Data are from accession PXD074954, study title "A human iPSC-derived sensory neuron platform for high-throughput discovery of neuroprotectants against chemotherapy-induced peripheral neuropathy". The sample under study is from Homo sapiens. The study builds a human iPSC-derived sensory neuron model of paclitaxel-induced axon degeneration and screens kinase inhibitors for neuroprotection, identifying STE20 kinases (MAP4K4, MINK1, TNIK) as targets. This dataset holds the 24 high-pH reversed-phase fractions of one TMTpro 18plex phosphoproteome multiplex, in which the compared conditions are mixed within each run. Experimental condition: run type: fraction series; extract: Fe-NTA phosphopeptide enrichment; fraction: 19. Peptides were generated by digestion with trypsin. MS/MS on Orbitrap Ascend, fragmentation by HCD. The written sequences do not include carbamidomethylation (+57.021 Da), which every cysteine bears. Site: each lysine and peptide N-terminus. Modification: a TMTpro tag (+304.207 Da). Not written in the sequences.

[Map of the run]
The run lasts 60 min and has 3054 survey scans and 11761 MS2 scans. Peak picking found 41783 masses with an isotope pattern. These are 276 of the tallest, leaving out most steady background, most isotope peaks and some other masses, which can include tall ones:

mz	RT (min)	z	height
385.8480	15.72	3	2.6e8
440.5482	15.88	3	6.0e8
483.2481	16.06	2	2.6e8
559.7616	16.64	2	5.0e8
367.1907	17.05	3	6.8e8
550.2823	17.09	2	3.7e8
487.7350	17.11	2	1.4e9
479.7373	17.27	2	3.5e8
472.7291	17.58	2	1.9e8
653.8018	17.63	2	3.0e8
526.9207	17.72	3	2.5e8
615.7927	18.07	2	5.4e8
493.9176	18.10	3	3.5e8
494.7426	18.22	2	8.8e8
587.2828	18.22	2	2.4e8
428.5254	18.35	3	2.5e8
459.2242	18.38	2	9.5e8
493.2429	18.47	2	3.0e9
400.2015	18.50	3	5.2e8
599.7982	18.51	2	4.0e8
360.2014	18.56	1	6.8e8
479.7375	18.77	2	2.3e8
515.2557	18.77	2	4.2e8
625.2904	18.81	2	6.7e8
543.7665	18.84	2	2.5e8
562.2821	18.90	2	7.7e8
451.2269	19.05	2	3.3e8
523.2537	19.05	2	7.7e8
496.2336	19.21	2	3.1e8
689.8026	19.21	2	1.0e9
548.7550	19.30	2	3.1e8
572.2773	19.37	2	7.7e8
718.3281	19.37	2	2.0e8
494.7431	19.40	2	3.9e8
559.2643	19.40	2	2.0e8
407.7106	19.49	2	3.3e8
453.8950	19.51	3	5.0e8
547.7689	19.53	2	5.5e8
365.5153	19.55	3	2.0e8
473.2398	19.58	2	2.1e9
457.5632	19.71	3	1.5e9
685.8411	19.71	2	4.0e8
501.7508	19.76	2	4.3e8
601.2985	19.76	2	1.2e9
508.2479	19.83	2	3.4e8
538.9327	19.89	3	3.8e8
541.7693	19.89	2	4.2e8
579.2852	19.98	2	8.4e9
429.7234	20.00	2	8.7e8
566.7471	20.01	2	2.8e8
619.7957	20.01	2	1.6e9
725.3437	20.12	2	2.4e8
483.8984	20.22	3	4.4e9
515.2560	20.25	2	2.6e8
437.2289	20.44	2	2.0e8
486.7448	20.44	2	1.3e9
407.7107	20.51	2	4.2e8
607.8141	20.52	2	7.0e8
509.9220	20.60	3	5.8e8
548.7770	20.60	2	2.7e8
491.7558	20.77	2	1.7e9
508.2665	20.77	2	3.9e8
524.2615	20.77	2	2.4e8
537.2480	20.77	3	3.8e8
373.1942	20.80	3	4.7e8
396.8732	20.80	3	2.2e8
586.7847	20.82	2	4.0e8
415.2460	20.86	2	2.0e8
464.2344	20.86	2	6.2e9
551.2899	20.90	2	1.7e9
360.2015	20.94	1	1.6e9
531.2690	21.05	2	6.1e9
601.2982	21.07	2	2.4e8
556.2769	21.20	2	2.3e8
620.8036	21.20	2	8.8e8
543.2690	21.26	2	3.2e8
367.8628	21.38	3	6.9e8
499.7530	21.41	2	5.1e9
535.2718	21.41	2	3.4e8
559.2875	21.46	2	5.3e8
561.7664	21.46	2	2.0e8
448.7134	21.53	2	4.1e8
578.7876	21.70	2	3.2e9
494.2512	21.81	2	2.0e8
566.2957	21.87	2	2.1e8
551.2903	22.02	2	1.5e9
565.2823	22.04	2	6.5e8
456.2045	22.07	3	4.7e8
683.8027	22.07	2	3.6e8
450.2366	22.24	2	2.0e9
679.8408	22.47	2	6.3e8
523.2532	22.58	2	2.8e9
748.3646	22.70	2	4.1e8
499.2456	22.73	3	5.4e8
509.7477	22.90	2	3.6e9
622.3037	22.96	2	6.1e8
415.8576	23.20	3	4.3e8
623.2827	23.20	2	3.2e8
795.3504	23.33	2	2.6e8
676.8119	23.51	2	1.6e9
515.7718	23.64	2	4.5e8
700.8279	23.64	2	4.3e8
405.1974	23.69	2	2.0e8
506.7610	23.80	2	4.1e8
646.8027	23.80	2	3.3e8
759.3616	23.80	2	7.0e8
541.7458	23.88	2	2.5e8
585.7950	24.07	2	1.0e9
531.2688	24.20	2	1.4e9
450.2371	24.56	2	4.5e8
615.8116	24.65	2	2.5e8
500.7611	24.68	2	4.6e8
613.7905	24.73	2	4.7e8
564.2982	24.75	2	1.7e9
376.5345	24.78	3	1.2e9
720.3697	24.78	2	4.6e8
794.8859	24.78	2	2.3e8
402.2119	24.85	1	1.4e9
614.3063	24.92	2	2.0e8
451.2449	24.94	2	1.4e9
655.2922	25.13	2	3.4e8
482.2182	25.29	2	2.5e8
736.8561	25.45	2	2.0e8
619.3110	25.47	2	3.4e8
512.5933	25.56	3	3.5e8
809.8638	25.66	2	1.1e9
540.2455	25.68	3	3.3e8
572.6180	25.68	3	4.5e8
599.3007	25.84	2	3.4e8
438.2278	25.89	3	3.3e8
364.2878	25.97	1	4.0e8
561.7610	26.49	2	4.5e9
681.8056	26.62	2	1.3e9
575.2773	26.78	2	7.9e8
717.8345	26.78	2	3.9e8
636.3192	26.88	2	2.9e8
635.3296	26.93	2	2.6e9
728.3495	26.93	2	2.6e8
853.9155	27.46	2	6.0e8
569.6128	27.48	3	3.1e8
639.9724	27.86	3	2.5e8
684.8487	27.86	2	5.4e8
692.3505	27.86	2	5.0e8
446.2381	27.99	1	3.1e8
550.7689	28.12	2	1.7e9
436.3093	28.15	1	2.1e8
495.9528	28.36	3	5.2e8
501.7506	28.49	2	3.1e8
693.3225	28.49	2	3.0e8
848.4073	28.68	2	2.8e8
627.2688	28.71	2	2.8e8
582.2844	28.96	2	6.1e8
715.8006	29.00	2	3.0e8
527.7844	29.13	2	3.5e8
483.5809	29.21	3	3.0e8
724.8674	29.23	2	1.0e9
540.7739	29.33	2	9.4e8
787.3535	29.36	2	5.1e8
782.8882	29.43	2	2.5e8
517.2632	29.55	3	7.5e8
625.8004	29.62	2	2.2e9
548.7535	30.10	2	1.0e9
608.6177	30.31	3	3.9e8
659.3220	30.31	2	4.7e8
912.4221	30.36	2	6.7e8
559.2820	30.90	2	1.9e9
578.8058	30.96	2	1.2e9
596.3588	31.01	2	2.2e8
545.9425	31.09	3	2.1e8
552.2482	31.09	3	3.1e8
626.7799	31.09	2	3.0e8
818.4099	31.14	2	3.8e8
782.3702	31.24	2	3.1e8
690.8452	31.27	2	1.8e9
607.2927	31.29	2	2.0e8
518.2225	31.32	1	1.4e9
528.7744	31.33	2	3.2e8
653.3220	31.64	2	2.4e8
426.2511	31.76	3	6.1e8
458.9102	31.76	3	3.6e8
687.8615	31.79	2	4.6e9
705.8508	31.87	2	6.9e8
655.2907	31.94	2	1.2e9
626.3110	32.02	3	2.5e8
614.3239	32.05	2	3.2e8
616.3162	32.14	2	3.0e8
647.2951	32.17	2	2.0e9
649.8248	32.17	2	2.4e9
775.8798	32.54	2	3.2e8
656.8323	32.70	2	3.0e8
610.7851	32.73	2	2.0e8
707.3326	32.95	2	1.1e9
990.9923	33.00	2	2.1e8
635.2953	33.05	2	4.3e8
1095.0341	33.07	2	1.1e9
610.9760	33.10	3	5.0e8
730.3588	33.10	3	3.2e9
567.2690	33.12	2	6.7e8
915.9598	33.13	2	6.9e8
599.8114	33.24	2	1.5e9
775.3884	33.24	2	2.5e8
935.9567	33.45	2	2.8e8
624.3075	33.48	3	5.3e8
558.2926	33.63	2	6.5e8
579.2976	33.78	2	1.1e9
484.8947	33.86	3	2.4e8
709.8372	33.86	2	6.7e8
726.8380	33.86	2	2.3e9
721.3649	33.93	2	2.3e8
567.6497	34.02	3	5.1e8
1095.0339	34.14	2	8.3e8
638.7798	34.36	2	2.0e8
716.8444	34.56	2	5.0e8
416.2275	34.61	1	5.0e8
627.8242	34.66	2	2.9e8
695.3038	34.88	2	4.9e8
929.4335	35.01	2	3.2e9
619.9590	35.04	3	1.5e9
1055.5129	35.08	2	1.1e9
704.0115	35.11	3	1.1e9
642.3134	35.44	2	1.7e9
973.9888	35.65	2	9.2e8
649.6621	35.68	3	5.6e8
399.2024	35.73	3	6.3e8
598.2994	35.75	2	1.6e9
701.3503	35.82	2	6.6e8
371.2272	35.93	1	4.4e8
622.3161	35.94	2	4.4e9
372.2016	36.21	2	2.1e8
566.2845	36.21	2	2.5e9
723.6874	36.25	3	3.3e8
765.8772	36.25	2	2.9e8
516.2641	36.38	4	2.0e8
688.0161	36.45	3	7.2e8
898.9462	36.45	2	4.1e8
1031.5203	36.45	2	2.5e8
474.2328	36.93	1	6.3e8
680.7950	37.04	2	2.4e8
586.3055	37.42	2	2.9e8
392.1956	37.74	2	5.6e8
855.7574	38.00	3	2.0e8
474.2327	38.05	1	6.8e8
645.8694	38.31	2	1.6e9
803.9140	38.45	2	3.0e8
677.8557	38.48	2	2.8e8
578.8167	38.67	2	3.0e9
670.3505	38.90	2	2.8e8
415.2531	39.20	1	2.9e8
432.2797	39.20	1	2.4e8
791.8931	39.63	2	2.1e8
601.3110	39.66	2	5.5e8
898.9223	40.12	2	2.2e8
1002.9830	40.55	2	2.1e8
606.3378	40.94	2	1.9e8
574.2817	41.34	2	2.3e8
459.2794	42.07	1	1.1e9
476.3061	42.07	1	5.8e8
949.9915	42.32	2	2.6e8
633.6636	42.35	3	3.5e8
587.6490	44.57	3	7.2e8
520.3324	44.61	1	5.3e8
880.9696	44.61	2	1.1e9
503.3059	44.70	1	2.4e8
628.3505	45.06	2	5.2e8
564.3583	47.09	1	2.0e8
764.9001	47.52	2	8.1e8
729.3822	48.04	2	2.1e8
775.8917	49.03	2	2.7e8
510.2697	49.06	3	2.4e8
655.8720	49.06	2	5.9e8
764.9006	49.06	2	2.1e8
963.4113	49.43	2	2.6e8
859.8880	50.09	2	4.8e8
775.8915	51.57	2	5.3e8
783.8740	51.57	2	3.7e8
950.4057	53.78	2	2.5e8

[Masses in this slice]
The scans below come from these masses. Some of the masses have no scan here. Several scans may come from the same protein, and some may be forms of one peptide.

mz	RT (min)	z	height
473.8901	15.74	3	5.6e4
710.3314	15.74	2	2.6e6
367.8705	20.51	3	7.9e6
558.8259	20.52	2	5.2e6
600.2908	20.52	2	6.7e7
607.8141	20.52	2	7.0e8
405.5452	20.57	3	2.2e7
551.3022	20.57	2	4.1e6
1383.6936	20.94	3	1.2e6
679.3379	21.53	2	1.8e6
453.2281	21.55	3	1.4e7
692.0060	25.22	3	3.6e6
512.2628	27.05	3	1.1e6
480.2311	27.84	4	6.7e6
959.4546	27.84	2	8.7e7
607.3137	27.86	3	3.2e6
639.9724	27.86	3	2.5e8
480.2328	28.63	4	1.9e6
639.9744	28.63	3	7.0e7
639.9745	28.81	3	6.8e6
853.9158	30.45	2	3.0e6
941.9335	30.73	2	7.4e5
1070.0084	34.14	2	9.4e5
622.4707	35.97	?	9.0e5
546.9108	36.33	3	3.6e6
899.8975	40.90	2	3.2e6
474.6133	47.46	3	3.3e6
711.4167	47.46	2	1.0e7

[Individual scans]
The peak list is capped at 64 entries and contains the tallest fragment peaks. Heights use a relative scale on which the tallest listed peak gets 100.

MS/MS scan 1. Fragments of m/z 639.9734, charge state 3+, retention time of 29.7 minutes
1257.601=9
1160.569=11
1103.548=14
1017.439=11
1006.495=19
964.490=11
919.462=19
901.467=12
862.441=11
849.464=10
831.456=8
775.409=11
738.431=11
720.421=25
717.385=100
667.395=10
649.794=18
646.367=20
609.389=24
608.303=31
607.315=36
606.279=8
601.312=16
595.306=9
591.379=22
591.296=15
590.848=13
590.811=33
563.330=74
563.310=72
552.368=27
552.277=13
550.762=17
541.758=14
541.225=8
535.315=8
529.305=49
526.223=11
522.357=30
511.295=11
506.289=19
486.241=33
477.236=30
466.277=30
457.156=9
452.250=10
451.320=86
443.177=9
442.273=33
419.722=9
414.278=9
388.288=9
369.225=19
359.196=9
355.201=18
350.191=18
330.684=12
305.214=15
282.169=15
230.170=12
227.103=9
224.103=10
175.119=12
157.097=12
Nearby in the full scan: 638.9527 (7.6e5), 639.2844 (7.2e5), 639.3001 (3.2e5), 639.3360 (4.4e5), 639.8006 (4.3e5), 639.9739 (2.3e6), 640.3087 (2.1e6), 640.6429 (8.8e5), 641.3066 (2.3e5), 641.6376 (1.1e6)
What it could be:
* SGGGPGPSGSET(+79.97)PPPPR (prob. 98%)
Source protein: Inositol-trisphosphate 3-kinase B (ITPKB, P27987)
Annotation:
y(1): 175.119
y(5)++: 282.169
whole tag: 305.214
y(3): 369.225
y(4): 466.277
b(3): 506.289
a(4): 535.315
y(11)-H3PO4++: 552.277
b(4): 563.310
y(5): 563.330
precursor-H3PO4+++: 607.315
y(6)-H3PO4: 646.367
b(6): 717.385
y(7)-H3PO4: 775.409
y(8)-H3PO4: 862.441
b(8): 901.467
y(9)-H3PO4: 919.462
y(10)-H3PO4: 1006.495
y(9): 1017.439
y(11)-H3PO4: 1103.548
y(12)-H3PO4: 1160.569
b(12)-H3PO4: 1257.601

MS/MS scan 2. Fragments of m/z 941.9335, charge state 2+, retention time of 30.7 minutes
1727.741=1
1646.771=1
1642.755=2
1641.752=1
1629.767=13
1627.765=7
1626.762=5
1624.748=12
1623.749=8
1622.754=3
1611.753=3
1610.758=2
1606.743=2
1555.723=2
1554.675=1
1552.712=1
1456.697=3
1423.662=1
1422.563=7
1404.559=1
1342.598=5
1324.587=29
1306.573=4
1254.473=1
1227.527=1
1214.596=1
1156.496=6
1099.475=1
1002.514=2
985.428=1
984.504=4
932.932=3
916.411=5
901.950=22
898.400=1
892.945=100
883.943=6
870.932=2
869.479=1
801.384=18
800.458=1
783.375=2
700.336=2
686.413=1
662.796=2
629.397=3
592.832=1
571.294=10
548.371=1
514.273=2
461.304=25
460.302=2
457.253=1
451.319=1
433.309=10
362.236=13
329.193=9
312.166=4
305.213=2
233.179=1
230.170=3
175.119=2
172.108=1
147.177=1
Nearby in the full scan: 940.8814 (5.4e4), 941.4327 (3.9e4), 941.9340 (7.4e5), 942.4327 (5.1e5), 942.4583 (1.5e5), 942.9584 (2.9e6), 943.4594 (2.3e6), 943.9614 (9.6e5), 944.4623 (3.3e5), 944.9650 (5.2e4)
What it could be:
* GVPAGNS(+79.97)DTEGGQPGR (prob. 98%)
Source protein: Apoptotic chromatin condensation inducer in the nucleus (ACIN1, Q9UKV3)
Annotation:
y(1): 175.119
whole tag: 305.213
y(3)-NH3: 312.166
y(3): 329.193
b(1): 362.236
a(2): 433.309
y(4): 457.253
b(2): 461.304
y(5): 514.273
y(6): 571.294
b(4): 629.397
y(14)-H3PO4++: 662.796
b(5): 686.413
y(7): 700.336
y(8)-H2O: 783.375
b(6): 800.458
y(8): 801.384
b(7)-H3PO4: 869.479
precursor-H3PO4++: 892.945
y(9)-H2O: 898.400
y(9): 916.411
precursor-H2O++: 932.932
b(8)-H3PO4: 984.504
y(10)-H3PO4: 985.428
y(11)-H3PO4: 1099.475
y(12)-H3PO4: 1156.496
b(10)-H3PO4: 1214.596
y(13)-H3PO4: 1227.527
y(12): 1254.473
y(14)-H3PO4: 1324.587
y(14)-H2O: 1404.559
y(14): 1422.563
y(15)-H3PO4: 1423.662
b(13)-H3PO4: 1456.697
b(13): 1554.675
b(15)-H3PO4: 1610.758
b(15)-H3PO4 13C: 1611.753

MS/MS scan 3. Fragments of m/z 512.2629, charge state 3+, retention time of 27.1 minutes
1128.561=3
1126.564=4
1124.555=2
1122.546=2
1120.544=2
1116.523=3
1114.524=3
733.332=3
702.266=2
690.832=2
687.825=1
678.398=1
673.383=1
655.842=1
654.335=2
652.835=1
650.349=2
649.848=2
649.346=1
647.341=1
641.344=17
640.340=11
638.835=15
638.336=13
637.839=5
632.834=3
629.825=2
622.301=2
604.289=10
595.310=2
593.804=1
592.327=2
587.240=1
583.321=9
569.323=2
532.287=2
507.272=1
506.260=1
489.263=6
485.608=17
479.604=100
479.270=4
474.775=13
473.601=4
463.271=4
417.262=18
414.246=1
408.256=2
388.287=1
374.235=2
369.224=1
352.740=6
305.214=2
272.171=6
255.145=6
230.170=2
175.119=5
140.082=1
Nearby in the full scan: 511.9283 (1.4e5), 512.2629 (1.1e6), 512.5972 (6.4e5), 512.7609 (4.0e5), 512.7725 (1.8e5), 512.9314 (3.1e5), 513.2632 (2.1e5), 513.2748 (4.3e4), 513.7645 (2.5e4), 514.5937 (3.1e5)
What it could be:
* S(+79.97)DDEKPR (prob. 99%)
Source protein: Apoptotic chromatin condensation inducer in the nucleus (ACIN1, Q9UKV3)
Annotation:
y(1): 175.119
y(2)-NH3: 255.145
y(2): 272.171
whole tag: 305.214
y(3)++: 352.740
y(4)-H2O++: 408.256
y(4)++: 417.262
y(5)++: 474.775
precursor-H3PO4+++: 479.604
b(2)-H3PO4: 489.263
precursor-H2O+++: 506.260
y(6)++: 532.287
b(5)-H3PO4++: 583.321
b(2): 587.240
b(3)-H3PO4: 604.289
b(3): 702.266
b(4)-H3PO4: 733.332

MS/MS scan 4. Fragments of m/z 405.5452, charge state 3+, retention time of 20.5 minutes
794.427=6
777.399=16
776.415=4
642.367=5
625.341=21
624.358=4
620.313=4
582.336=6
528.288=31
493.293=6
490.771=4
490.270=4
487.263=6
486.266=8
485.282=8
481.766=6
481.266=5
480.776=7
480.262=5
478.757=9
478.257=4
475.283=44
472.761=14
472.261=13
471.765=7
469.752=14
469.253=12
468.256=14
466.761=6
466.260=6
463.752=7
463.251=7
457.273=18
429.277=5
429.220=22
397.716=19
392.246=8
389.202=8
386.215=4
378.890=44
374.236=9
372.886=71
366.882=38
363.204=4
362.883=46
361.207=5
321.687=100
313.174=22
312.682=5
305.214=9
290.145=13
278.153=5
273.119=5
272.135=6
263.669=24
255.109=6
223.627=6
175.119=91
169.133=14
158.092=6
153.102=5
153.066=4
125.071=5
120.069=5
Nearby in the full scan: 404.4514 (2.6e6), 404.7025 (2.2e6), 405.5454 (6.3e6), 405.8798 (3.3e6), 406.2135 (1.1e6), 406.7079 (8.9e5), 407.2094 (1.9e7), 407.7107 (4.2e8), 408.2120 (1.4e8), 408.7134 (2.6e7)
What it could be:
* ST(+79.97)PVRDR (prob. 98%)
Source protein: Apoptotic chromatin condensation inducer in the nucleus (ACIN1, Q9UKV3)
Annotation:
y(1)-NH3: 158.092
y(1): 175.119
y(3)++: 223.627
y(2)-H2O: 272.135
y(2)-NH3: 273.119
y(2): 290.145
whole tag: 305.214
y(5)-H2O++: 312.682
y(5)-NH3++: 313.174
y(5)++: 321.687
y(6)-H3PO4++: 363.204
precursor-H3PO4+++: 372.886
b(1): 392.246
y(3)-NH3: 429.220
PVRD internal: 468.256
b(6)-H3PO4++: 471.765
b(2)-H3PO4: 475.283
y(4)-NH3: 528.288
y(5)-H2O: 624.358
y(5)-NH3: 625.341
y(5): 642.367

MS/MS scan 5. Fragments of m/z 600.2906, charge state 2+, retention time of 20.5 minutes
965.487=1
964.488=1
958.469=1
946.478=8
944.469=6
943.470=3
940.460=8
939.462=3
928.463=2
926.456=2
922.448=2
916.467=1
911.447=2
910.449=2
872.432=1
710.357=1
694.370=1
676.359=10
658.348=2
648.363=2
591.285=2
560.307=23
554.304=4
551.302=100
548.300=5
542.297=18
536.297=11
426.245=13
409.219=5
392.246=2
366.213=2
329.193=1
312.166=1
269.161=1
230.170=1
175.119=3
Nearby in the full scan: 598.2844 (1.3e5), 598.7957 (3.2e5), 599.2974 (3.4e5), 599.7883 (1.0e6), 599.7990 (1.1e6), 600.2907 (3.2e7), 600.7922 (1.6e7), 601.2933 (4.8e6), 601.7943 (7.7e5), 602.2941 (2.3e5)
What it could be:
* SS(+79.97)SQPPGR (prob. 60%)
* SSS(+79.97)QPPGR (prob. 35%)
The peaks do not settle the modification site.
Source protein: Inositol-trisphosphate 3-kinase B (ITPKB, P27987)
Annotation for the leading candidate:
y(1): 175.119
y(3)-NH3: 312.166
y(3): 329.193
b(1): 392.246
y(4)-NH3: 409.219
y(4): 426.245
b(3)-H3PO4: 548.300
precursor-H3PO4++: 551.302
y(5): 554.304
precursor-H2O++: 591.285
b(4)-H3PO4: 676.359
y(7)-H3PO4: 710.357

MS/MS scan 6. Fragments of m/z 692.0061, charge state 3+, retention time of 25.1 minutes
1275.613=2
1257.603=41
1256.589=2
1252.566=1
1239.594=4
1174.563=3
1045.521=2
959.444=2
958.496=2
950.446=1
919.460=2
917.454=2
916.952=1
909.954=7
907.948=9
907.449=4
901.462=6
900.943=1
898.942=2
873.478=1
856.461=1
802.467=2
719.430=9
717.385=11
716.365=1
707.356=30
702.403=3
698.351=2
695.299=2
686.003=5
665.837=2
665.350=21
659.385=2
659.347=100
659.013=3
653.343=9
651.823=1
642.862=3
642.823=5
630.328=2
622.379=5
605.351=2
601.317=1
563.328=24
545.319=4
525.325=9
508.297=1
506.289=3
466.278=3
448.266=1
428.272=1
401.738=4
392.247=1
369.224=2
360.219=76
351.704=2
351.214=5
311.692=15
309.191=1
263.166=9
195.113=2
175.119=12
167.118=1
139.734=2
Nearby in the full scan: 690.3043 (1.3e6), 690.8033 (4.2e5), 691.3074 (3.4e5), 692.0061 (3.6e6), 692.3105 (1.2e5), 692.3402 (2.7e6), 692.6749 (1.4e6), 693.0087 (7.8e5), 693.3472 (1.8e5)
Relative to scan 1, this peptide measures about 156.10 Da heavier. Shared peaks include scan 1's b(3), b(6), b(8) and y(1). Shifted by that mass, divided by the ion's charge: that scan's y(3) to 525.325 (y(4) here), y(4) to 622.379 (y(5) here), y(5) to 719.430 (y(6) here), y(5)++ to 360.219 (y(6)++ here).
What it could be:
* SGGGPGPSGSET(+79.97)PPPPRR (prob. 99%)
Source protein: Inositol-trisphosphate 3-kinase B (ITPKB, P27987)
Annotation:
PP-CO internal: 167.118
y(1): 175.119
PP internal: 195.113
y(4)++: 263.166
y(5)++: 311.692
PPR internal: 351.214
y(6)-NH3++: 351.704
y(6)++: 360.219
b(1): 392.247
y(7)-H3PO4++: 401.738
y(3): 428.272
PPPR internal: 448.266
b(3): 506.289
y(4)-NH3: 508.297
y(4): 525.325
PPPPR internal: 545.319
y(5)-NH3: 605.351
y(5): 622.379
y(12)-H3PO4++: 630.328
precursor-H3PO4+++: 659.347
precursor-H2O+++: 686.003
y(6)-NH3: 702.403
b(6): 717.385
y(6): 719.430
y(7)-H3PO4: 802.467
a(8): 873.478
b(8): 901.462
b(17)++: 950.446
b(9): 958.496
b(10): 1045.521
b(11): 1174.563
b(12)-H3PO4: 1257.603

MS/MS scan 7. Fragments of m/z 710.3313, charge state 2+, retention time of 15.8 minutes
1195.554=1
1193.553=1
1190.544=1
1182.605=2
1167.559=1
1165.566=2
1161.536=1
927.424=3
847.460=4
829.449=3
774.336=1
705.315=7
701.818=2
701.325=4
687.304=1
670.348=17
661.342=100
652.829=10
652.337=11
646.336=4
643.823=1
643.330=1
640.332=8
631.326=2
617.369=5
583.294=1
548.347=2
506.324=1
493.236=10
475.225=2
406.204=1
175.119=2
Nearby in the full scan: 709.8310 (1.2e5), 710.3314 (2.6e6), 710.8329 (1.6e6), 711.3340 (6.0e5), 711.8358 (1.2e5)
What it could be:
* SRS(+79.97)PDSSGSR (prob. 99%)
Source protein: Apoptotic chromatin condensation inducer in the nucleus (ACIN1, Q9UKV3)
Annotation:
y(1): 175.119
y(4): 406.204
y(5)-H2O: 475.225
y(5): 493.236
b(2): 548.347
b(3)-H3PO4: 617.369
precursor-H3PO4++: 661.342
y(7)-H2O: 687.304
precursor-H2O++: 701.325
precursor-NH3++: 701.818
y(7): 705.315
y(8)-H3PO4: 774.336
b(5)-H3PO4: 829.449
b(5): 927.424

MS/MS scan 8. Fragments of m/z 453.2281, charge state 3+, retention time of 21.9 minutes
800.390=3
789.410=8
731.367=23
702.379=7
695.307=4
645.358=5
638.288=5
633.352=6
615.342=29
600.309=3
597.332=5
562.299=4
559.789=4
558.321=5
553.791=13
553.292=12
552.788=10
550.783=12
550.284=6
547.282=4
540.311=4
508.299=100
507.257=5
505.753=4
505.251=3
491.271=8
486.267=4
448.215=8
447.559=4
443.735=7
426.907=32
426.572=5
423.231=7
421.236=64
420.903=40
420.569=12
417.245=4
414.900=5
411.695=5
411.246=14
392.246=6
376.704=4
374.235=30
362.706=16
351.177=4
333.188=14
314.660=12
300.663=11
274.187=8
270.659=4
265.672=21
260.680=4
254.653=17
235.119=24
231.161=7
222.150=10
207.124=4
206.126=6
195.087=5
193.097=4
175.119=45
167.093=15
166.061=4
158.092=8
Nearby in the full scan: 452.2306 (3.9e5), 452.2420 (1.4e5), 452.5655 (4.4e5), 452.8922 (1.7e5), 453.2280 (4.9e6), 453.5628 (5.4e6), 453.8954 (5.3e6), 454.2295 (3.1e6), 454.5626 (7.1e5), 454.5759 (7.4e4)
What it could be:
* S(+79.97)PSGHPHVR (prob. 98%)
Source protein: Palladin (PALLD, Q8WX93)
Annotation:
y(1)-NH3: 158.092
y(1): 175.119
y(3)++: 206.126
y(4)++: 254.653
y(2): 274.187
b(5)-H3PO4++: 376.704
y(3): 411.246
precursor-H3PO4+++: 420.569
y(8)++: 443.735
y(4)-NH3: 491.271
y(4): 508.299
b(3)-H3PO4: 558.321
b(4)-H3PO4: 615.342
b(3)-H2O: 638.288
y(5): 645.358
b(4)-H2O: 695.307
y(6): 702.379
y(7): 789.410

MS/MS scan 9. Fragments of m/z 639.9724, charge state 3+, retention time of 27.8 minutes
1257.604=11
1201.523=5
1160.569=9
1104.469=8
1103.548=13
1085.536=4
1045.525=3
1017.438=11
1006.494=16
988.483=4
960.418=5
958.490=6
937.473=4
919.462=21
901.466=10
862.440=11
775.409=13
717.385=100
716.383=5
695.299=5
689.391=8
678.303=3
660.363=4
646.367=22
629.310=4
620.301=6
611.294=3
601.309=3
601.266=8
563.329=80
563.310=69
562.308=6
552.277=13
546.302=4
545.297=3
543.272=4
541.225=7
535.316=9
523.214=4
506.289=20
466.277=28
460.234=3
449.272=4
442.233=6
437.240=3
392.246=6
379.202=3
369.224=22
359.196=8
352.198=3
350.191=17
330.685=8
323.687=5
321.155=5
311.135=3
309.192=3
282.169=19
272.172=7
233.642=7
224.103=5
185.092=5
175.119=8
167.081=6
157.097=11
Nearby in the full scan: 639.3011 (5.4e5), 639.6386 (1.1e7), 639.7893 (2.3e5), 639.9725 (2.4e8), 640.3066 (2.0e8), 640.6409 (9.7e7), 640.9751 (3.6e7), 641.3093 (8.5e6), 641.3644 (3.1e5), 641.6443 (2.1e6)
Same precursor as scan 1, but 2 min earlier. Shared peaks include scan 1's b(6), b(8), y(1), y(3), y(4), y(5), y(5)++ and y(9).
What it could be:
* SGGGPGPSGSET(+79.97)PPPPR (prob. 99%)
Source protein: Inositol-trisphosphate 3-kinase B (ITPKB, P27987)
Annotation:
PS-CO internal: 157.097
PS-H2O internal: 167.081
y(1): 175.119
PS internal: 185.092
y(4)++: 233.642
y(2): 272.172
y(5)++: 282.169
y(6)-H3PO4++: 323.687
y(3)-NH3: 352.198
y(3): 369.224
b(1): 392.246
b(2): 449.272
y(9)-H3PO4++: 460.234
y(4): 466.277
b(3): 506.289
a(4): 535.316
b(4)-H2O: 545.297
y(5)-NH3: 546.302
y(11)-H3PO4++: 552.277
b(4): 563.310
y(5): 563.329
y(11)++: 601.266
y(13)-H3PO4++: 629.310
y(6)-H3PO4: 646.367
b(5): 660.363
y(13)++: 678.303
a(6): 689.391
b(6): 717.385
y(7)-H3PO4: 775.409
y(8)-H3PO4: 862.440
b(8): 901.466
y(9)-H3PO4: 919.462
b(9): 958.490
y(8): 960.418
y(10)-H3PO4: 1006.494
y(9): 1017.438
b(10): 1045.525
y(11)-H3PO4: 1103.548
y(10): 1104.469
y(12)-H3PO4: 1160.569
y(11): 1201.523
b(12)-H3PO4: 1257.604

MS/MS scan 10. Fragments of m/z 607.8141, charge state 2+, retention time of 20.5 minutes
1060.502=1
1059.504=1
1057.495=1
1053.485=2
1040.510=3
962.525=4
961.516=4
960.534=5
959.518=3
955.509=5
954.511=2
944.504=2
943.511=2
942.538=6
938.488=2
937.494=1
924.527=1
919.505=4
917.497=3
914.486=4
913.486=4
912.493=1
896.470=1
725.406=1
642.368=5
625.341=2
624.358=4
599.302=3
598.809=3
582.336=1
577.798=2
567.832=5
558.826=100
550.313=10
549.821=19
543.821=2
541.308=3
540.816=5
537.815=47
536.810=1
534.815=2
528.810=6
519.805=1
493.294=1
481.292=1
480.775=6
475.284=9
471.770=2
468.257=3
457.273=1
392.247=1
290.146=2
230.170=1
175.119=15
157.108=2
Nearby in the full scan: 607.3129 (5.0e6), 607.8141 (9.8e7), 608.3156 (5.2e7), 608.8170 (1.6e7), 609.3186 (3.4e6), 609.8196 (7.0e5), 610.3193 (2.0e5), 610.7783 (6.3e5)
Same neutral mass as scan 4, at another charge and at about the same time. The peaks in common include scan 4's b(1), y(1), y(2) and y(5).
What it could be:
* ST(+79.97)PVRDR (prob. 98%)
Source protein: Apoptotic chromatin condensation inducer in the nucleus (ACIN1, Q9UKV3)
Annotation:
y(1)-H2O: 157.108
y(1): 175.119
y(2): 290.146
b(1): 392.247
PVRD internal: 468.257
b(6)-H3PO4++: 471.770
b(2)-H3PO4: 475.284
precursor-H3PO4++: 558.826
precursor-H2O++: 598.809
precursor-NH3++: 599.302
y(5)-H2O: 624.358
y(5)-NH3: 625.341
y(5): 642.368
y(6)-H3PO4: 725.406
b(6)-H3PO4: 942.538
b(6): 1040.510

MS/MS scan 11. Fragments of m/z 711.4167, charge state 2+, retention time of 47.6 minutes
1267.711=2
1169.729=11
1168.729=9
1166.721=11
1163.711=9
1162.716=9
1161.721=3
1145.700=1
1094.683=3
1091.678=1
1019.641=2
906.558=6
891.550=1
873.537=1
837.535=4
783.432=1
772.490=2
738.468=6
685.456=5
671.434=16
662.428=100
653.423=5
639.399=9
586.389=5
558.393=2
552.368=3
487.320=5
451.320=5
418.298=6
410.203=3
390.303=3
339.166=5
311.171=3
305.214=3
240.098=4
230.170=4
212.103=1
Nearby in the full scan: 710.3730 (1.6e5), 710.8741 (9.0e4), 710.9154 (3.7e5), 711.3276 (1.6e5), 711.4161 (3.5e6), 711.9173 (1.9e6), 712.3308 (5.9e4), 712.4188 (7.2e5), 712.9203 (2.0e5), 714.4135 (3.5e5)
What it could be:
* IS(+79.97)VVSTK (prob. 99%)
Source protein: a variant or close relative of Apoptotic chromatin condensation inducer in the nucleus (ACIN1, Q9UKV3)
Annotation:
whole tag: 305.214
a(1): 390.303
b(1): 418.298
y(1): 451.320
b(2)-H3PO4: 487.320
y(2): 552.368
b(3)-H3PO4: 586.389
y(3): 639.399
precursor-H3PO4++: 662.428
b(4)-H3PO4: 685.456
y(4): 738.468
b(5)-H3PO4: 772.490
b(4): 783.432
y(5): 837.535
b(6)-H3PO4: 873.537
y(6)-H3PO4: 906.558

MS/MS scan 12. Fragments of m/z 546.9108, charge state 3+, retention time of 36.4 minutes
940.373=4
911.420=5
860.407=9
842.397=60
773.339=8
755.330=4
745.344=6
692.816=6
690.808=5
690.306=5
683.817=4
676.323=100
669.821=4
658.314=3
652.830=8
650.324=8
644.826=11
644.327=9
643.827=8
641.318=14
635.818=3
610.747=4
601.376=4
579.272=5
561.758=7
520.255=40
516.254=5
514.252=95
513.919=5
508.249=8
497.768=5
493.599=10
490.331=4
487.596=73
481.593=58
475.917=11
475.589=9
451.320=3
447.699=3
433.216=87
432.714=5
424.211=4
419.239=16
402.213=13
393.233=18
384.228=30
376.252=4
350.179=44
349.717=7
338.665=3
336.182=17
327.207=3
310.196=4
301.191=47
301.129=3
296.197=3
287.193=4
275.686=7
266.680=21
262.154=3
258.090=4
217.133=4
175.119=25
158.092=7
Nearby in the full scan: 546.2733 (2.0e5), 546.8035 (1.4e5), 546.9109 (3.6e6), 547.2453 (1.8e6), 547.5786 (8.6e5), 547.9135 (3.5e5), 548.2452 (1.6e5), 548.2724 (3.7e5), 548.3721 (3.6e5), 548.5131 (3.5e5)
What it could be:
* ARS(+79.97)PS(+79.97)PCPFR (prob. 99%)
Source protein: Inositol-trisphosphate 3-kinase B (ITPKB, P27987)
Annotation:
y(1)-NH3: 158.092
y(1): 175.119
PC internal: 258.090
b(2)++: 266.680
b(3)-H3PO4++: 301.191
y(5)++: 338.665
b(4)-H3PO4++: 349.717
b(3)++: 350.179
b(1): 376.252
y(3)-NH3: 402.213
y(3): 419.239
b(5)-H3PO4++: 433.216
precursor-H3PO4+++: 514.252
b(7)-H3PO4++: 561.758
y(4): 579.272
b(3)-H3PO4: 601.376
b(7)++: 610.747
y(5): 676.323
b(9)-H3PO4++: 683.817
y(6)-H3PO4: 745.344
y(7)-H3PO4: 842.397
y(7): 940.373

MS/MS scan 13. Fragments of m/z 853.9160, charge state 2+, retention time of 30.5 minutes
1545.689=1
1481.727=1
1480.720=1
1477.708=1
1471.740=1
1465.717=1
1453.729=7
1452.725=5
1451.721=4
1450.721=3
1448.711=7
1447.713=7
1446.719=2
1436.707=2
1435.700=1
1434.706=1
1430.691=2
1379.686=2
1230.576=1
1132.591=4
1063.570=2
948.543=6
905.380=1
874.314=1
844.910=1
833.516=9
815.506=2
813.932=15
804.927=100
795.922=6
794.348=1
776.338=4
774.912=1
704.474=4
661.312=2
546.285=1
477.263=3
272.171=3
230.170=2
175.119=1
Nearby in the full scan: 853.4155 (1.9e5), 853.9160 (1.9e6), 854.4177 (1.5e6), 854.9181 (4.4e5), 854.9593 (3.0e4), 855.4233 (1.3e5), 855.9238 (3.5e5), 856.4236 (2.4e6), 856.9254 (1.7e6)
Relative to scan 3, the neutral mass is about 172.05 Da heavier. Shared peaks include that scan's y(1) and y(2). Moved by the same mass: that scan's b(3) to 874.314 (b(5) here).
What it could be:
* GDS(+79.97)DDEKPR (prob. 99%)
Source protein: Apoptotic chromatin condensation inducer in the nucleus (ACIN1, Q9UKV3)
Annotation:
y(1): 175.119
y(2): 272.171
b(2): 477.263
b(3)-H3PO4: 546.285
b(4)-H3PO4: 661.312
y(3): 704.474
b(5)-H3PO4: 776.338
precursor-H3PO4++: 804.927
y(4)-H2O: 815.506
y(4): 833.516
precursor-H2O++: 844.910
b(5): 874.314
b(6)-H3PO4: 905.380
y(5): 948.543
y(6): 1063.570
y(7)-H3PO4: 1132.591
y(7): 1230.576

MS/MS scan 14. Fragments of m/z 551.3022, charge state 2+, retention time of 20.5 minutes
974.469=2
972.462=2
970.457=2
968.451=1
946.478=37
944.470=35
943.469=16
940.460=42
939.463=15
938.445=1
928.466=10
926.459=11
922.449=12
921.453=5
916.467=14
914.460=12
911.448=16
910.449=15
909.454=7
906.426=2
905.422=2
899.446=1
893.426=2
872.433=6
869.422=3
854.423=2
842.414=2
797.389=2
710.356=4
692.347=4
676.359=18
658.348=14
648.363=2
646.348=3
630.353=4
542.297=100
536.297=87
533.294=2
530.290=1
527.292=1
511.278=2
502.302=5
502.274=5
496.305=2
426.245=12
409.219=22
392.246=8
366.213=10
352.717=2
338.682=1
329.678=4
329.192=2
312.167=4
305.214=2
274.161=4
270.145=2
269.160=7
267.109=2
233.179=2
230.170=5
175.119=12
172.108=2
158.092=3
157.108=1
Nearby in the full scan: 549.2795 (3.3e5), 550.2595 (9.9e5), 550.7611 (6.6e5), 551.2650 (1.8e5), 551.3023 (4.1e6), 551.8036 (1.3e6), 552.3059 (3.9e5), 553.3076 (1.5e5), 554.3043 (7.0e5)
What it could be:
* SS(-18.01)SQPPGR (prob. 85%)
* SSS(-18.01)QPPGR (prob. 5%)
The peaks do not settle the modification site.
Source protein: Inositol-trisphosphate 3-kinase B (ITPKB, P27987)
Annotation for the leading candidate:
y(1)-H2O: 157.108
y(1)-NH3: 158.092
y(1): 175.119
whole tag: 305.214
y(3)-NH3: 312.167
y(3): 329.192
b(1): 392.246
y(4)-NH3: 409.219
y(4): 426.245
b(3)-H2O: 530.290
precursor-H2O++: 542.297
a(4): 648.363
b(4)-H2O: 658.348
b(4): 676.359
y(7)-H2O: 692.347
y(7): 710.356
b(7)-NH3: 910.449
b(7)-NH3 13C: 911.448

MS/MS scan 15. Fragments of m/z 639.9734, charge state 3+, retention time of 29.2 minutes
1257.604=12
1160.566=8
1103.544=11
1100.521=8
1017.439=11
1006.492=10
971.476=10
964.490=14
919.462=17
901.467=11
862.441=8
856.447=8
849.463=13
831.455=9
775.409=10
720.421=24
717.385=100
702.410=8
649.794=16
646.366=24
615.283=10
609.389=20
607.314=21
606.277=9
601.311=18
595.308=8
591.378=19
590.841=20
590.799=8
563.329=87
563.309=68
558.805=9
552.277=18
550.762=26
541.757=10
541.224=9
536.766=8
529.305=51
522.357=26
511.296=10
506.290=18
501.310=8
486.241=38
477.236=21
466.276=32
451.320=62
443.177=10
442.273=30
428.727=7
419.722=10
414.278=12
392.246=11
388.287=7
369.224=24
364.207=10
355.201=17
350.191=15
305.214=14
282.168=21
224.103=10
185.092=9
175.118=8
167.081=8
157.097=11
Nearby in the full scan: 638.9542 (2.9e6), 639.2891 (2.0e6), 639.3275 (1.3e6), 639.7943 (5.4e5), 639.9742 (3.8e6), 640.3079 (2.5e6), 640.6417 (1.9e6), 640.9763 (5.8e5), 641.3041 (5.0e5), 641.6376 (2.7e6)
Same precursor as scan 1. Recurring here: scan 1's b(6), b(8), y(1), y(3), y(4), y(5), y(5)++ and y(9).
What it could be:
* SGGGPGPSGSET(+79.97)PPPPR (prob. 98%)
Source protein: Inositol-trisphosphate 3-kinase B (ITPKB, P27987)
Annotation:
PS-CO internal: 157.097
PS-H2O internal: 167.081
y(1): 175.118
PS internal: 185.092
y(5)++: 282.168
whole tag: 305.214
y(3): 369.224
b(1): 392.246
y(4): 466.276
b(3): 506.290
y(11)-H3PO4++: 552.277
b(4): 563.309
y(5): 563.329
precursor-H3PO4+++: 607.314
y(6)-H3PO4: 646.366
b(6): 717.385
y(7)-H3PO4: 775.409
y(8)-H3PO4: 862.441
b(8): 901.467
y(9)-H3PO4: 919.462
y(10)-H3PO4: 1006.492
y(9): 1017.439
y(11)-H3PO4: 1103.544
y(12)-H3PO4: 1160.566
b(12)-H3PO4: 1257.604

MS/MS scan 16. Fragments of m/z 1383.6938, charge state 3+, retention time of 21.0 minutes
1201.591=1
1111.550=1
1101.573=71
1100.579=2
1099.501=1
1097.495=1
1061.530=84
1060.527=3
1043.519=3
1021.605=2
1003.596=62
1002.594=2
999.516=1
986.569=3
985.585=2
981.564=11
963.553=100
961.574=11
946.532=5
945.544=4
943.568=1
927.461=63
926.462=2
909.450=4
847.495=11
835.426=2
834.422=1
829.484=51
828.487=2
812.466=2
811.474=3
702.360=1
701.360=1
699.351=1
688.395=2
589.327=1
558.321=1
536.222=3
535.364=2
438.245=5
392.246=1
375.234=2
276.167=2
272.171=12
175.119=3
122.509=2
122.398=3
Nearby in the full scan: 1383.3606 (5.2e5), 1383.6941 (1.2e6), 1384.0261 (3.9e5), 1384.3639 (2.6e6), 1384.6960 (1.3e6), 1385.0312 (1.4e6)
What it could be: not identified

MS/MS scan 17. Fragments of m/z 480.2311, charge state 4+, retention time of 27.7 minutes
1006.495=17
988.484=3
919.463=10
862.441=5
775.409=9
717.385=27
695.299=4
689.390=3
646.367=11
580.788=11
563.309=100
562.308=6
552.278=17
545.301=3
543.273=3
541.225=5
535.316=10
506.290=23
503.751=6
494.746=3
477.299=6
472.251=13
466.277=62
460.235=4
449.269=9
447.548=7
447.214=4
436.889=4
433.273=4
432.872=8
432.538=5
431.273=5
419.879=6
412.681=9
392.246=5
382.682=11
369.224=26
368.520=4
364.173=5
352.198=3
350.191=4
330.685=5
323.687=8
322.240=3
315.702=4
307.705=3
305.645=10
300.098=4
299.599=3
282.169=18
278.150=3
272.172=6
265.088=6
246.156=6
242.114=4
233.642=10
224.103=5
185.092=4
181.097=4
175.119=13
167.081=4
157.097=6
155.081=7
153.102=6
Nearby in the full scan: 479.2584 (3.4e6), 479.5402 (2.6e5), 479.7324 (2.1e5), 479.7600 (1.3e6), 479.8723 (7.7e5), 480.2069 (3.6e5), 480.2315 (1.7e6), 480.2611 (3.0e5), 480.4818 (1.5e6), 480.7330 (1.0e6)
Same neutral mass as scan 9, at another charge and at about the same time. Recurring here: that scan's b(4), b(6), y(1), y(2), y(3), y(4), y(4)++ and y(5)++.
What it could be:
* SGGGPGPSGSET(+79.97)PPPPR (prob. 95%)
Source protein: Inositol-trisphosphate 3-kinase B (ITPKB, P27987)
Annotation:
GP internal: 155.081
PS-CO internal: 157.097
PS-H2O internal: 167.081
y(1): 175.119
PS internal: 185.092
GPS-H2O internal: 224.103
y(4)++: 233.642
GPS internal: 242.114
y(2): 272.172
y(5)++: 282.169
y(6)-H3PO4++: 323.687
y(3)-NH3: 352.198
y(3): 369.224
b(1): 392.246
b(2): 449.269
y(9)-H3PO4++: 460.235
y(4): 466.277
y(10)-H3PO4++: 503.751
b(3): 506.290
a(4): 535.316
b(4)-H2O: 545.301
y(11)-H3PO4++: 552.278
b(4): 563.309
y(12)-H3PO4++: 580.788
y(6)-H3PO4: 646.367
a(6): 689.390
b(6): 717.385
y(7)-H3PO4: 775.409
y(8)-H3PO4: 862.441
y(9)-H3PO4: 919.463
y(10)-H3PO4: 1006.495

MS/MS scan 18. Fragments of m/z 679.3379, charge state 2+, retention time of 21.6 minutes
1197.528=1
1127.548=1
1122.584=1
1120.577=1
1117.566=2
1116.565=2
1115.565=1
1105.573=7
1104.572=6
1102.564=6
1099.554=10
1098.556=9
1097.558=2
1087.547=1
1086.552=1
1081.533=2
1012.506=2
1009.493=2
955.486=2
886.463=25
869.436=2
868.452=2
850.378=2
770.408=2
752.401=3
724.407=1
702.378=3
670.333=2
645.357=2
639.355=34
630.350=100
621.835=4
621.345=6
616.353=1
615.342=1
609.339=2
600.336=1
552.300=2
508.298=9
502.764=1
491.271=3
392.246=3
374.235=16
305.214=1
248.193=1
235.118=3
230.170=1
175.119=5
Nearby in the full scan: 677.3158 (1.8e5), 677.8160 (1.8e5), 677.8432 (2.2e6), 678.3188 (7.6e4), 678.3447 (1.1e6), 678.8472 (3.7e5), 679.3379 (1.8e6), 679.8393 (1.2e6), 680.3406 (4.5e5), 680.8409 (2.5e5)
Same neutral mass as scan 8, at another charge and at about the same time. Recurring here: scan 8's y(1), y(4), y(5) and y(6).
What it could be:
* S(+79.97)PSGHPHVR (prob. 99%)
Source protein: Palladin (PALLD, Q8WX93)
Annotation:
y(1): 175.119
HP internal: 235.118
whole tag: 305.214
y(4)-NH3: 491.271
y(4): 508.298
b(4)-H3PO4: 615.342
precursor-H3PO4++: 630.350
y(5): 645.357
precursor-H2O++: 670.333
y(6): 702.378
b(5)-H3PO4: 752.401
b(5): 850.378
y(8)-H2O: 868.452
y(8)-NH3: 869.436
y(8): 886.463

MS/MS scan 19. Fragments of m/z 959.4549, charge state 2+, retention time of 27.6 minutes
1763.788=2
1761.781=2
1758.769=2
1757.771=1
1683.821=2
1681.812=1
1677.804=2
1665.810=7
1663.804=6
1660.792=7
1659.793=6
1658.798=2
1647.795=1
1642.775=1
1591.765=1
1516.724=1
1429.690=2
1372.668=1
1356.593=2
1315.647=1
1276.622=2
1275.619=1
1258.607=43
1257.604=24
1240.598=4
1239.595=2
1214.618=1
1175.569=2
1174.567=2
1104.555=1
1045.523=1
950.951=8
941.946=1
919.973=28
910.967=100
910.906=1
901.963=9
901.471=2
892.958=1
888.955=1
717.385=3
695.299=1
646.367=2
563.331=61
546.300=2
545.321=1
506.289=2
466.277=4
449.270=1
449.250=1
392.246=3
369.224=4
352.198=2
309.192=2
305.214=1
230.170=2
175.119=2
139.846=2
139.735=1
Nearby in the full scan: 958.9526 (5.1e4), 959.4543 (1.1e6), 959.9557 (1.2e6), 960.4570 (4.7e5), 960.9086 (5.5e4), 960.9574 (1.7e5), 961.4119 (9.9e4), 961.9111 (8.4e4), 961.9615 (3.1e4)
Same neutral mass as scan 17, in a different charge state and at about the same time. The peaks in common include that scan's b(1), b(2), b(3), b(6), y(1), y(3) and y(4).
What it could be:
* SGGGPGPSGSET(+79.97)PPPPR (prob. 99%)
Source protein: Inositol-trisphosphate 3-kinase B (ITPKB, P27987)
Annotation:
y(1): 175.119
whole tag: 305.214
y(3)-NH3: 352.198
y(3): 369.224
b(1): 392.246
y(4)-NH3: 449.250
b(2): 449.270
y(4): 466.277
b(3): 506.289
y(5)-NH3: 546.300
y(5): 563.331
y(6)-H3PO4: 646.367
b(6): 717.385
b(8): 901.471
b(10): 1045.523
b(11): 1174.567
b(11) 13C: 1175.569
b(12)-H3PO4: 1257.604

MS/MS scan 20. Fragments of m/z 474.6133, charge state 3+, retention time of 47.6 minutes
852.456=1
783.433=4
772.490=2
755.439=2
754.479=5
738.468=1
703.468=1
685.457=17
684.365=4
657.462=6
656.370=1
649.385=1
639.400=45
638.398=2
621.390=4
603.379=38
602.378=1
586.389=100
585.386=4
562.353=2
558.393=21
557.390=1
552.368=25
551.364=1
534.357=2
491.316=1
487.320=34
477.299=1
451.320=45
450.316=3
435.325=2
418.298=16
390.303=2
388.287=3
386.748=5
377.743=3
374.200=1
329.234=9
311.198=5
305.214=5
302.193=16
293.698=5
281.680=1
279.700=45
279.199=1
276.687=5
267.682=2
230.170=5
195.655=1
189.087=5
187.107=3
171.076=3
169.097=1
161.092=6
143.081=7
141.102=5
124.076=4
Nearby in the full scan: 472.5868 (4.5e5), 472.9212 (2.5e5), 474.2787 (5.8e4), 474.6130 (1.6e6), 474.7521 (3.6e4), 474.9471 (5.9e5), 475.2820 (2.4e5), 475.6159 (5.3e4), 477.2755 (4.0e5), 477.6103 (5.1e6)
Same neutral mass as scan 11, at another charge and at about the same time. Shared peaks include that scan's b(1), b(4), y(1), y(2), y(3) and y(4).
What it could be:
* IS(+79.97)VVSTK (prob. 99%)
Source protein: a variant or close relative of Apoptotic chromatin condensation inducer in the nucleus (ACIN1, Q9UKV3)
Annotation:
ST-CO internal: 161.092
VS-H2O internal: 169.097
ST-H2O internal: 171.076
VS internal: 187.107
ST internal: 189.087
y(2)-H2O++: 267.682
y(2)++: 276.687
whole tag: 305.214
y(3)-H2O++: 311.198
a(1): 390.303
b(1): 418.298
y(1): 451.320
b(2)-H3PO4: 487.320
y(2)-H2O: 534.357
y(2): 552.368
b(3)-H3PO4: 586.389
y(3)-H2O: 621.390
y(3): 639.400
a(3): 656.370
b(3): 684.365
b(4)-H3PO4: 685.457
y(4): 738.468
a(4): 755.439
b(5)-H3PO4: 772.490
b(4): 783.433
b(5)-H2O: 852.456

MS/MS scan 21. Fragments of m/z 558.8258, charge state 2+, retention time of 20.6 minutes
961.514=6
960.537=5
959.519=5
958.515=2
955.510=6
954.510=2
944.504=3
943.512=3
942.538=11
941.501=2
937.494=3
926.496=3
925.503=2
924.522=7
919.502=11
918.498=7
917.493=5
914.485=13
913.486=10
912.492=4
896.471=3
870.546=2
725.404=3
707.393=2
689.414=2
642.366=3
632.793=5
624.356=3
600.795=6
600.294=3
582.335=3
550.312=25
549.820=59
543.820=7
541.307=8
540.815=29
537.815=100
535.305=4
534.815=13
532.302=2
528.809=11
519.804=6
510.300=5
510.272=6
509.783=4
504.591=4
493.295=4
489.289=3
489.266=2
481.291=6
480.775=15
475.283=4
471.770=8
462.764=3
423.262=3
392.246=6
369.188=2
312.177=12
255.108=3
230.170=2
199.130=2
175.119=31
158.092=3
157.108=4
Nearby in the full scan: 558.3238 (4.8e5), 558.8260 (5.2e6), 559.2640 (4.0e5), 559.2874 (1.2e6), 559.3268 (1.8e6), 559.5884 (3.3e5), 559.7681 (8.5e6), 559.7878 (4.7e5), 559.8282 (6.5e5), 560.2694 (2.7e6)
What it could be: not identified

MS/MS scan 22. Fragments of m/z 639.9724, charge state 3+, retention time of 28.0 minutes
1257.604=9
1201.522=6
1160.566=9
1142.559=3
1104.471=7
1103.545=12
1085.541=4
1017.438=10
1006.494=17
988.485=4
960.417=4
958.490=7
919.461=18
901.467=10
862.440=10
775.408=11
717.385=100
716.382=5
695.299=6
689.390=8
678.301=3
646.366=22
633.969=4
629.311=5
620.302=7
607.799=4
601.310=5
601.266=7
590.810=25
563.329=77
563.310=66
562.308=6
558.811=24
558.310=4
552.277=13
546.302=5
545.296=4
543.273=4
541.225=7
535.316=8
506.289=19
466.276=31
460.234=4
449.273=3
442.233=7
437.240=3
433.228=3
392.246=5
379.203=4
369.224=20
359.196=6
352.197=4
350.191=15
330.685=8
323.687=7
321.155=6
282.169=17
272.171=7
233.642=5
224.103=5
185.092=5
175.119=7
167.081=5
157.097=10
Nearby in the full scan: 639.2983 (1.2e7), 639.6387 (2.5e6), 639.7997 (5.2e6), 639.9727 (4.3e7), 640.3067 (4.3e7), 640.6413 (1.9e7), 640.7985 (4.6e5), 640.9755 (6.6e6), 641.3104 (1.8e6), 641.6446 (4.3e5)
Same precursor as scan 9 and at about the same time. Shared peaks include that scan's y(5), y(5)++, y(8), y(9), y(10), y(11), y(11)++ and y(13)++.
What it could be:
* SGGGPGPSGSET(+79.97)PPPPR (prob. 99%)
Source protein: Inositol-trisphosphate 3-kinase B (ITPKB, P27987)
Annotation:
PS-CO internal: 157.097
PS-H2O internal: 167.081
y(1): 175.119
PS internal: 185.092
y(4)++: 233.642
y(2): 272.171
y(5)++: 282.169
y(6)-H3PO4++: 323.687
y(3)-NH3: 352.197
y(3): 369.224
b(1): 392.246
y(9)-H3PO4++: 460.234
y(4): 466.276
b(3): 506.289
a(4): 535.316
b(4)-H2O: 545.296
y(5)-NH3: 546.302
y(11)-H3PO4++: 552.277
b(4): 563.310
y(5): 563.329
y(11)++: 601.266
y(13)-H3PO4++: 629.311
precursor-H2O+++: 633.969
y(6)-H3PO4: 646.366
y(13)++: 678.301
a(6): 689.390
b(6): 717.385
y(7)-H3PO4: 775.408
y(8)-H3PO4: 862.440
b(8): 901.467
y(9)-H3PO4: 919.461
b(9): 958.490
y(8): 960.417
y(10)-H3PO4: 1006.494
y(9): 1017.438
y(11)-H3PO4: 1103.545
y(10): 1104.471
y(12)-H3PO4: 1160.566
y(11): 1201.522
b(12)-H3PO4: 1257.604

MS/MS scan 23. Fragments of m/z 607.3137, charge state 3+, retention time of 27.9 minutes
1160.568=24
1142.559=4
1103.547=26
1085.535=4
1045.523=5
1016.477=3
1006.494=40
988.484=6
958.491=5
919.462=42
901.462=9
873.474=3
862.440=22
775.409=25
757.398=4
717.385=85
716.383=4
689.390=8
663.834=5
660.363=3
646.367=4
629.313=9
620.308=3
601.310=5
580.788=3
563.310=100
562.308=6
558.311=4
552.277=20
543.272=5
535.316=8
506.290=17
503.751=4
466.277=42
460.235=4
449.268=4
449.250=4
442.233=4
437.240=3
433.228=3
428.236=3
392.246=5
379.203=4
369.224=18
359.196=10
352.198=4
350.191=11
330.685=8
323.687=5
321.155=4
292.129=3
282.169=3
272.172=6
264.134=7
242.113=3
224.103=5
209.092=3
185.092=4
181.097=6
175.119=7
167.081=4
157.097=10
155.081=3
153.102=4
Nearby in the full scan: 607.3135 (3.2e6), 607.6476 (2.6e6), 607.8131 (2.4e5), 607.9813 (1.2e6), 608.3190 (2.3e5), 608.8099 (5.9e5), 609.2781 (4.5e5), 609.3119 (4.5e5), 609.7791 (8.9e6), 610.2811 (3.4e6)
Relative to scan 19, the neutral mass is about 97.98 Da lighter. Shared peaks include that scan's b(2), b(3), b(6), b(8), b(10), y(1), y(3) and y(4).
What it could be:
* SGGGPGPSGSET(-18.01)PPPPR (prob. 90%)
Source protein: Inositol-trisphosphate 3-kinase B (ITPKB, P27987)
Annotation:
T(-18.01)P-CO internal: 153.102
GP internal: 155.081
PS-CO internal: 157.097
PS-H2O internal: 167.081
y(1): 175.119
T(-18.01)P internal: 181.097
PS internal: 185.092
GPS-H2O internal: 224.103
GPS internal: 242.113
y(2): 272.172
y(5)++: 282.169
y(6)++: 323.687
y(3)-NH3: 352.198
y(3): 369.224
y(7)-H2O++: 379.203
b(1): 392.246
y(4)-NH3: 449.250
b(2): 449.268
y(9)++: 460.235
y(4): 466.277
y(10)++: 503.751
b(3): 506.290
a(4): 535.316
y(11)-H2O++: 543.272
y(11)++: 552.277
b(4): 563.310
y(12)++: 580.788
precursor-H2O+++: 601.310
y(13)-H2O++: 620.308
y(13)++: 629.313
y(6): 646.367
b(5): 660.363
a(6): 689.390
b(6): 717.385
y(7)-H2O: 757.398
y(7): 775.409
y(8): 862.440
a(8): 873.474
b(8): 901.462
y(9): 919.462
b(9): 958.491
y(10)-H2O: 988.484
y(10): 1006.494
b(10): 1045.523
y(11)-H2O: 1085.535
y(11): 1103.547
y(12)-H2O: 1142.559
y(12): 1160.568

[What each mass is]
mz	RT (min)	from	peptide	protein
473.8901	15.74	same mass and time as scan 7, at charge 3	SRS(+79.97)PDSSGSR	ACIN1
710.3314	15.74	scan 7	SRS(+79.97)PDSSGSR	ACIN1
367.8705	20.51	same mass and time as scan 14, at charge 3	SS(-18.01)SQPPGR (site uncertain)	ITPKB
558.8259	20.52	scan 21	not assigned	-
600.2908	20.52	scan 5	SS(+79.97)SQPPGR (site uncertain)	ITPKB
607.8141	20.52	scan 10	ST(+79.97)PVRDR	ACIN1
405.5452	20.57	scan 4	ST(+79.97)PVRDR	ACIN1
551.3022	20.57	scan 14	SS(-18.01)SQPPGR (site uncertain)	ITPKB
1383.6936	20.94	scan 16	not assigned	-
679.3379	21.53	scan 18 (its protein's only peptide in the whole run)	S(+79.97)PSGHPHVR	PALLD (rests on one peptide)
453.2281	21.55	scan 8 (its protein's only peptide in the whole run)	S(+79.97)PSGHPHVR	PALLD (rests on one peptide)
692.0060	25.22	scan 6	SGGGPGPSGSET(+79.97)PPPPRR	ITPKB
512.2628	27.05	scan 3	S(+79.97)DDEKPR	ACIN1
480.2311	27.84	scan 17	SGGGPGPSGSET(+79.97)PPPPR	ITPKB
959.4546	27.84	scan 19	SGGGPGPSGSET(+79.97)PPPPR	ITPKB
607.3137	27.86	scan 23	SGGGPGPSGSET(-18.01)PPPPR	ITPKB
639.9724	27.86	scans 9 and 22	SGGGPGPSGSET(+79.97)PPPPR	ITPKB
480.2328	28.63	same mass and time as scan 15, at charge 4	SGGGPGPSGSET(+79.97)PPPPR	ITPKB
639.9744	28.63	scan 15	SGGGPGPSGSET(+79.97)PPPPR	ITPKB
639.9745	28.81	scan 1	SGGGPGPSGSET(+79.97)PPPPR	ITPKB
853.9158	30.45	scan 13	GDS(+79.97)DDEKPR	ACIN1
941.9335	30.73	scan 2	GVPAGNS(+79.97)DTEGGQPGR	ACIN1
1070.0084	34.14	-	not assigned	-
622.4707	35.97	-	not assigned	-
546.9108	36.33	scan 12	ARS(+79.97)PS(+79.97)PCPFR	ITPKB
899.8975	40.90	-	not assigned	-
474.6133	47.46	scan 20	IS(+79.97)VVSTK	a variant or close relative of ACIN1
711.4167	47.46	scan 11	IS(+79.97)VVSTK	a variant or close relative of ACIN1

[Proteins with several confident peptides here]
- Scans 1, 5, 6, 9, 12, 14, 15, 17, 19, 22 and 23: 4 peptides of Inositol-trisphosphate 3-kinase B (ITPKB, P27987). These scans cover residues 22-39 and 172-189 of its 946 residues.
- Scans 2, 3, 4, 7, 10, 11, 13 and 20: 6 peptides of Apoptotic chromatin condensation inducer in the nucleus (ACIN1, Q9UKV3) or of its close relatives.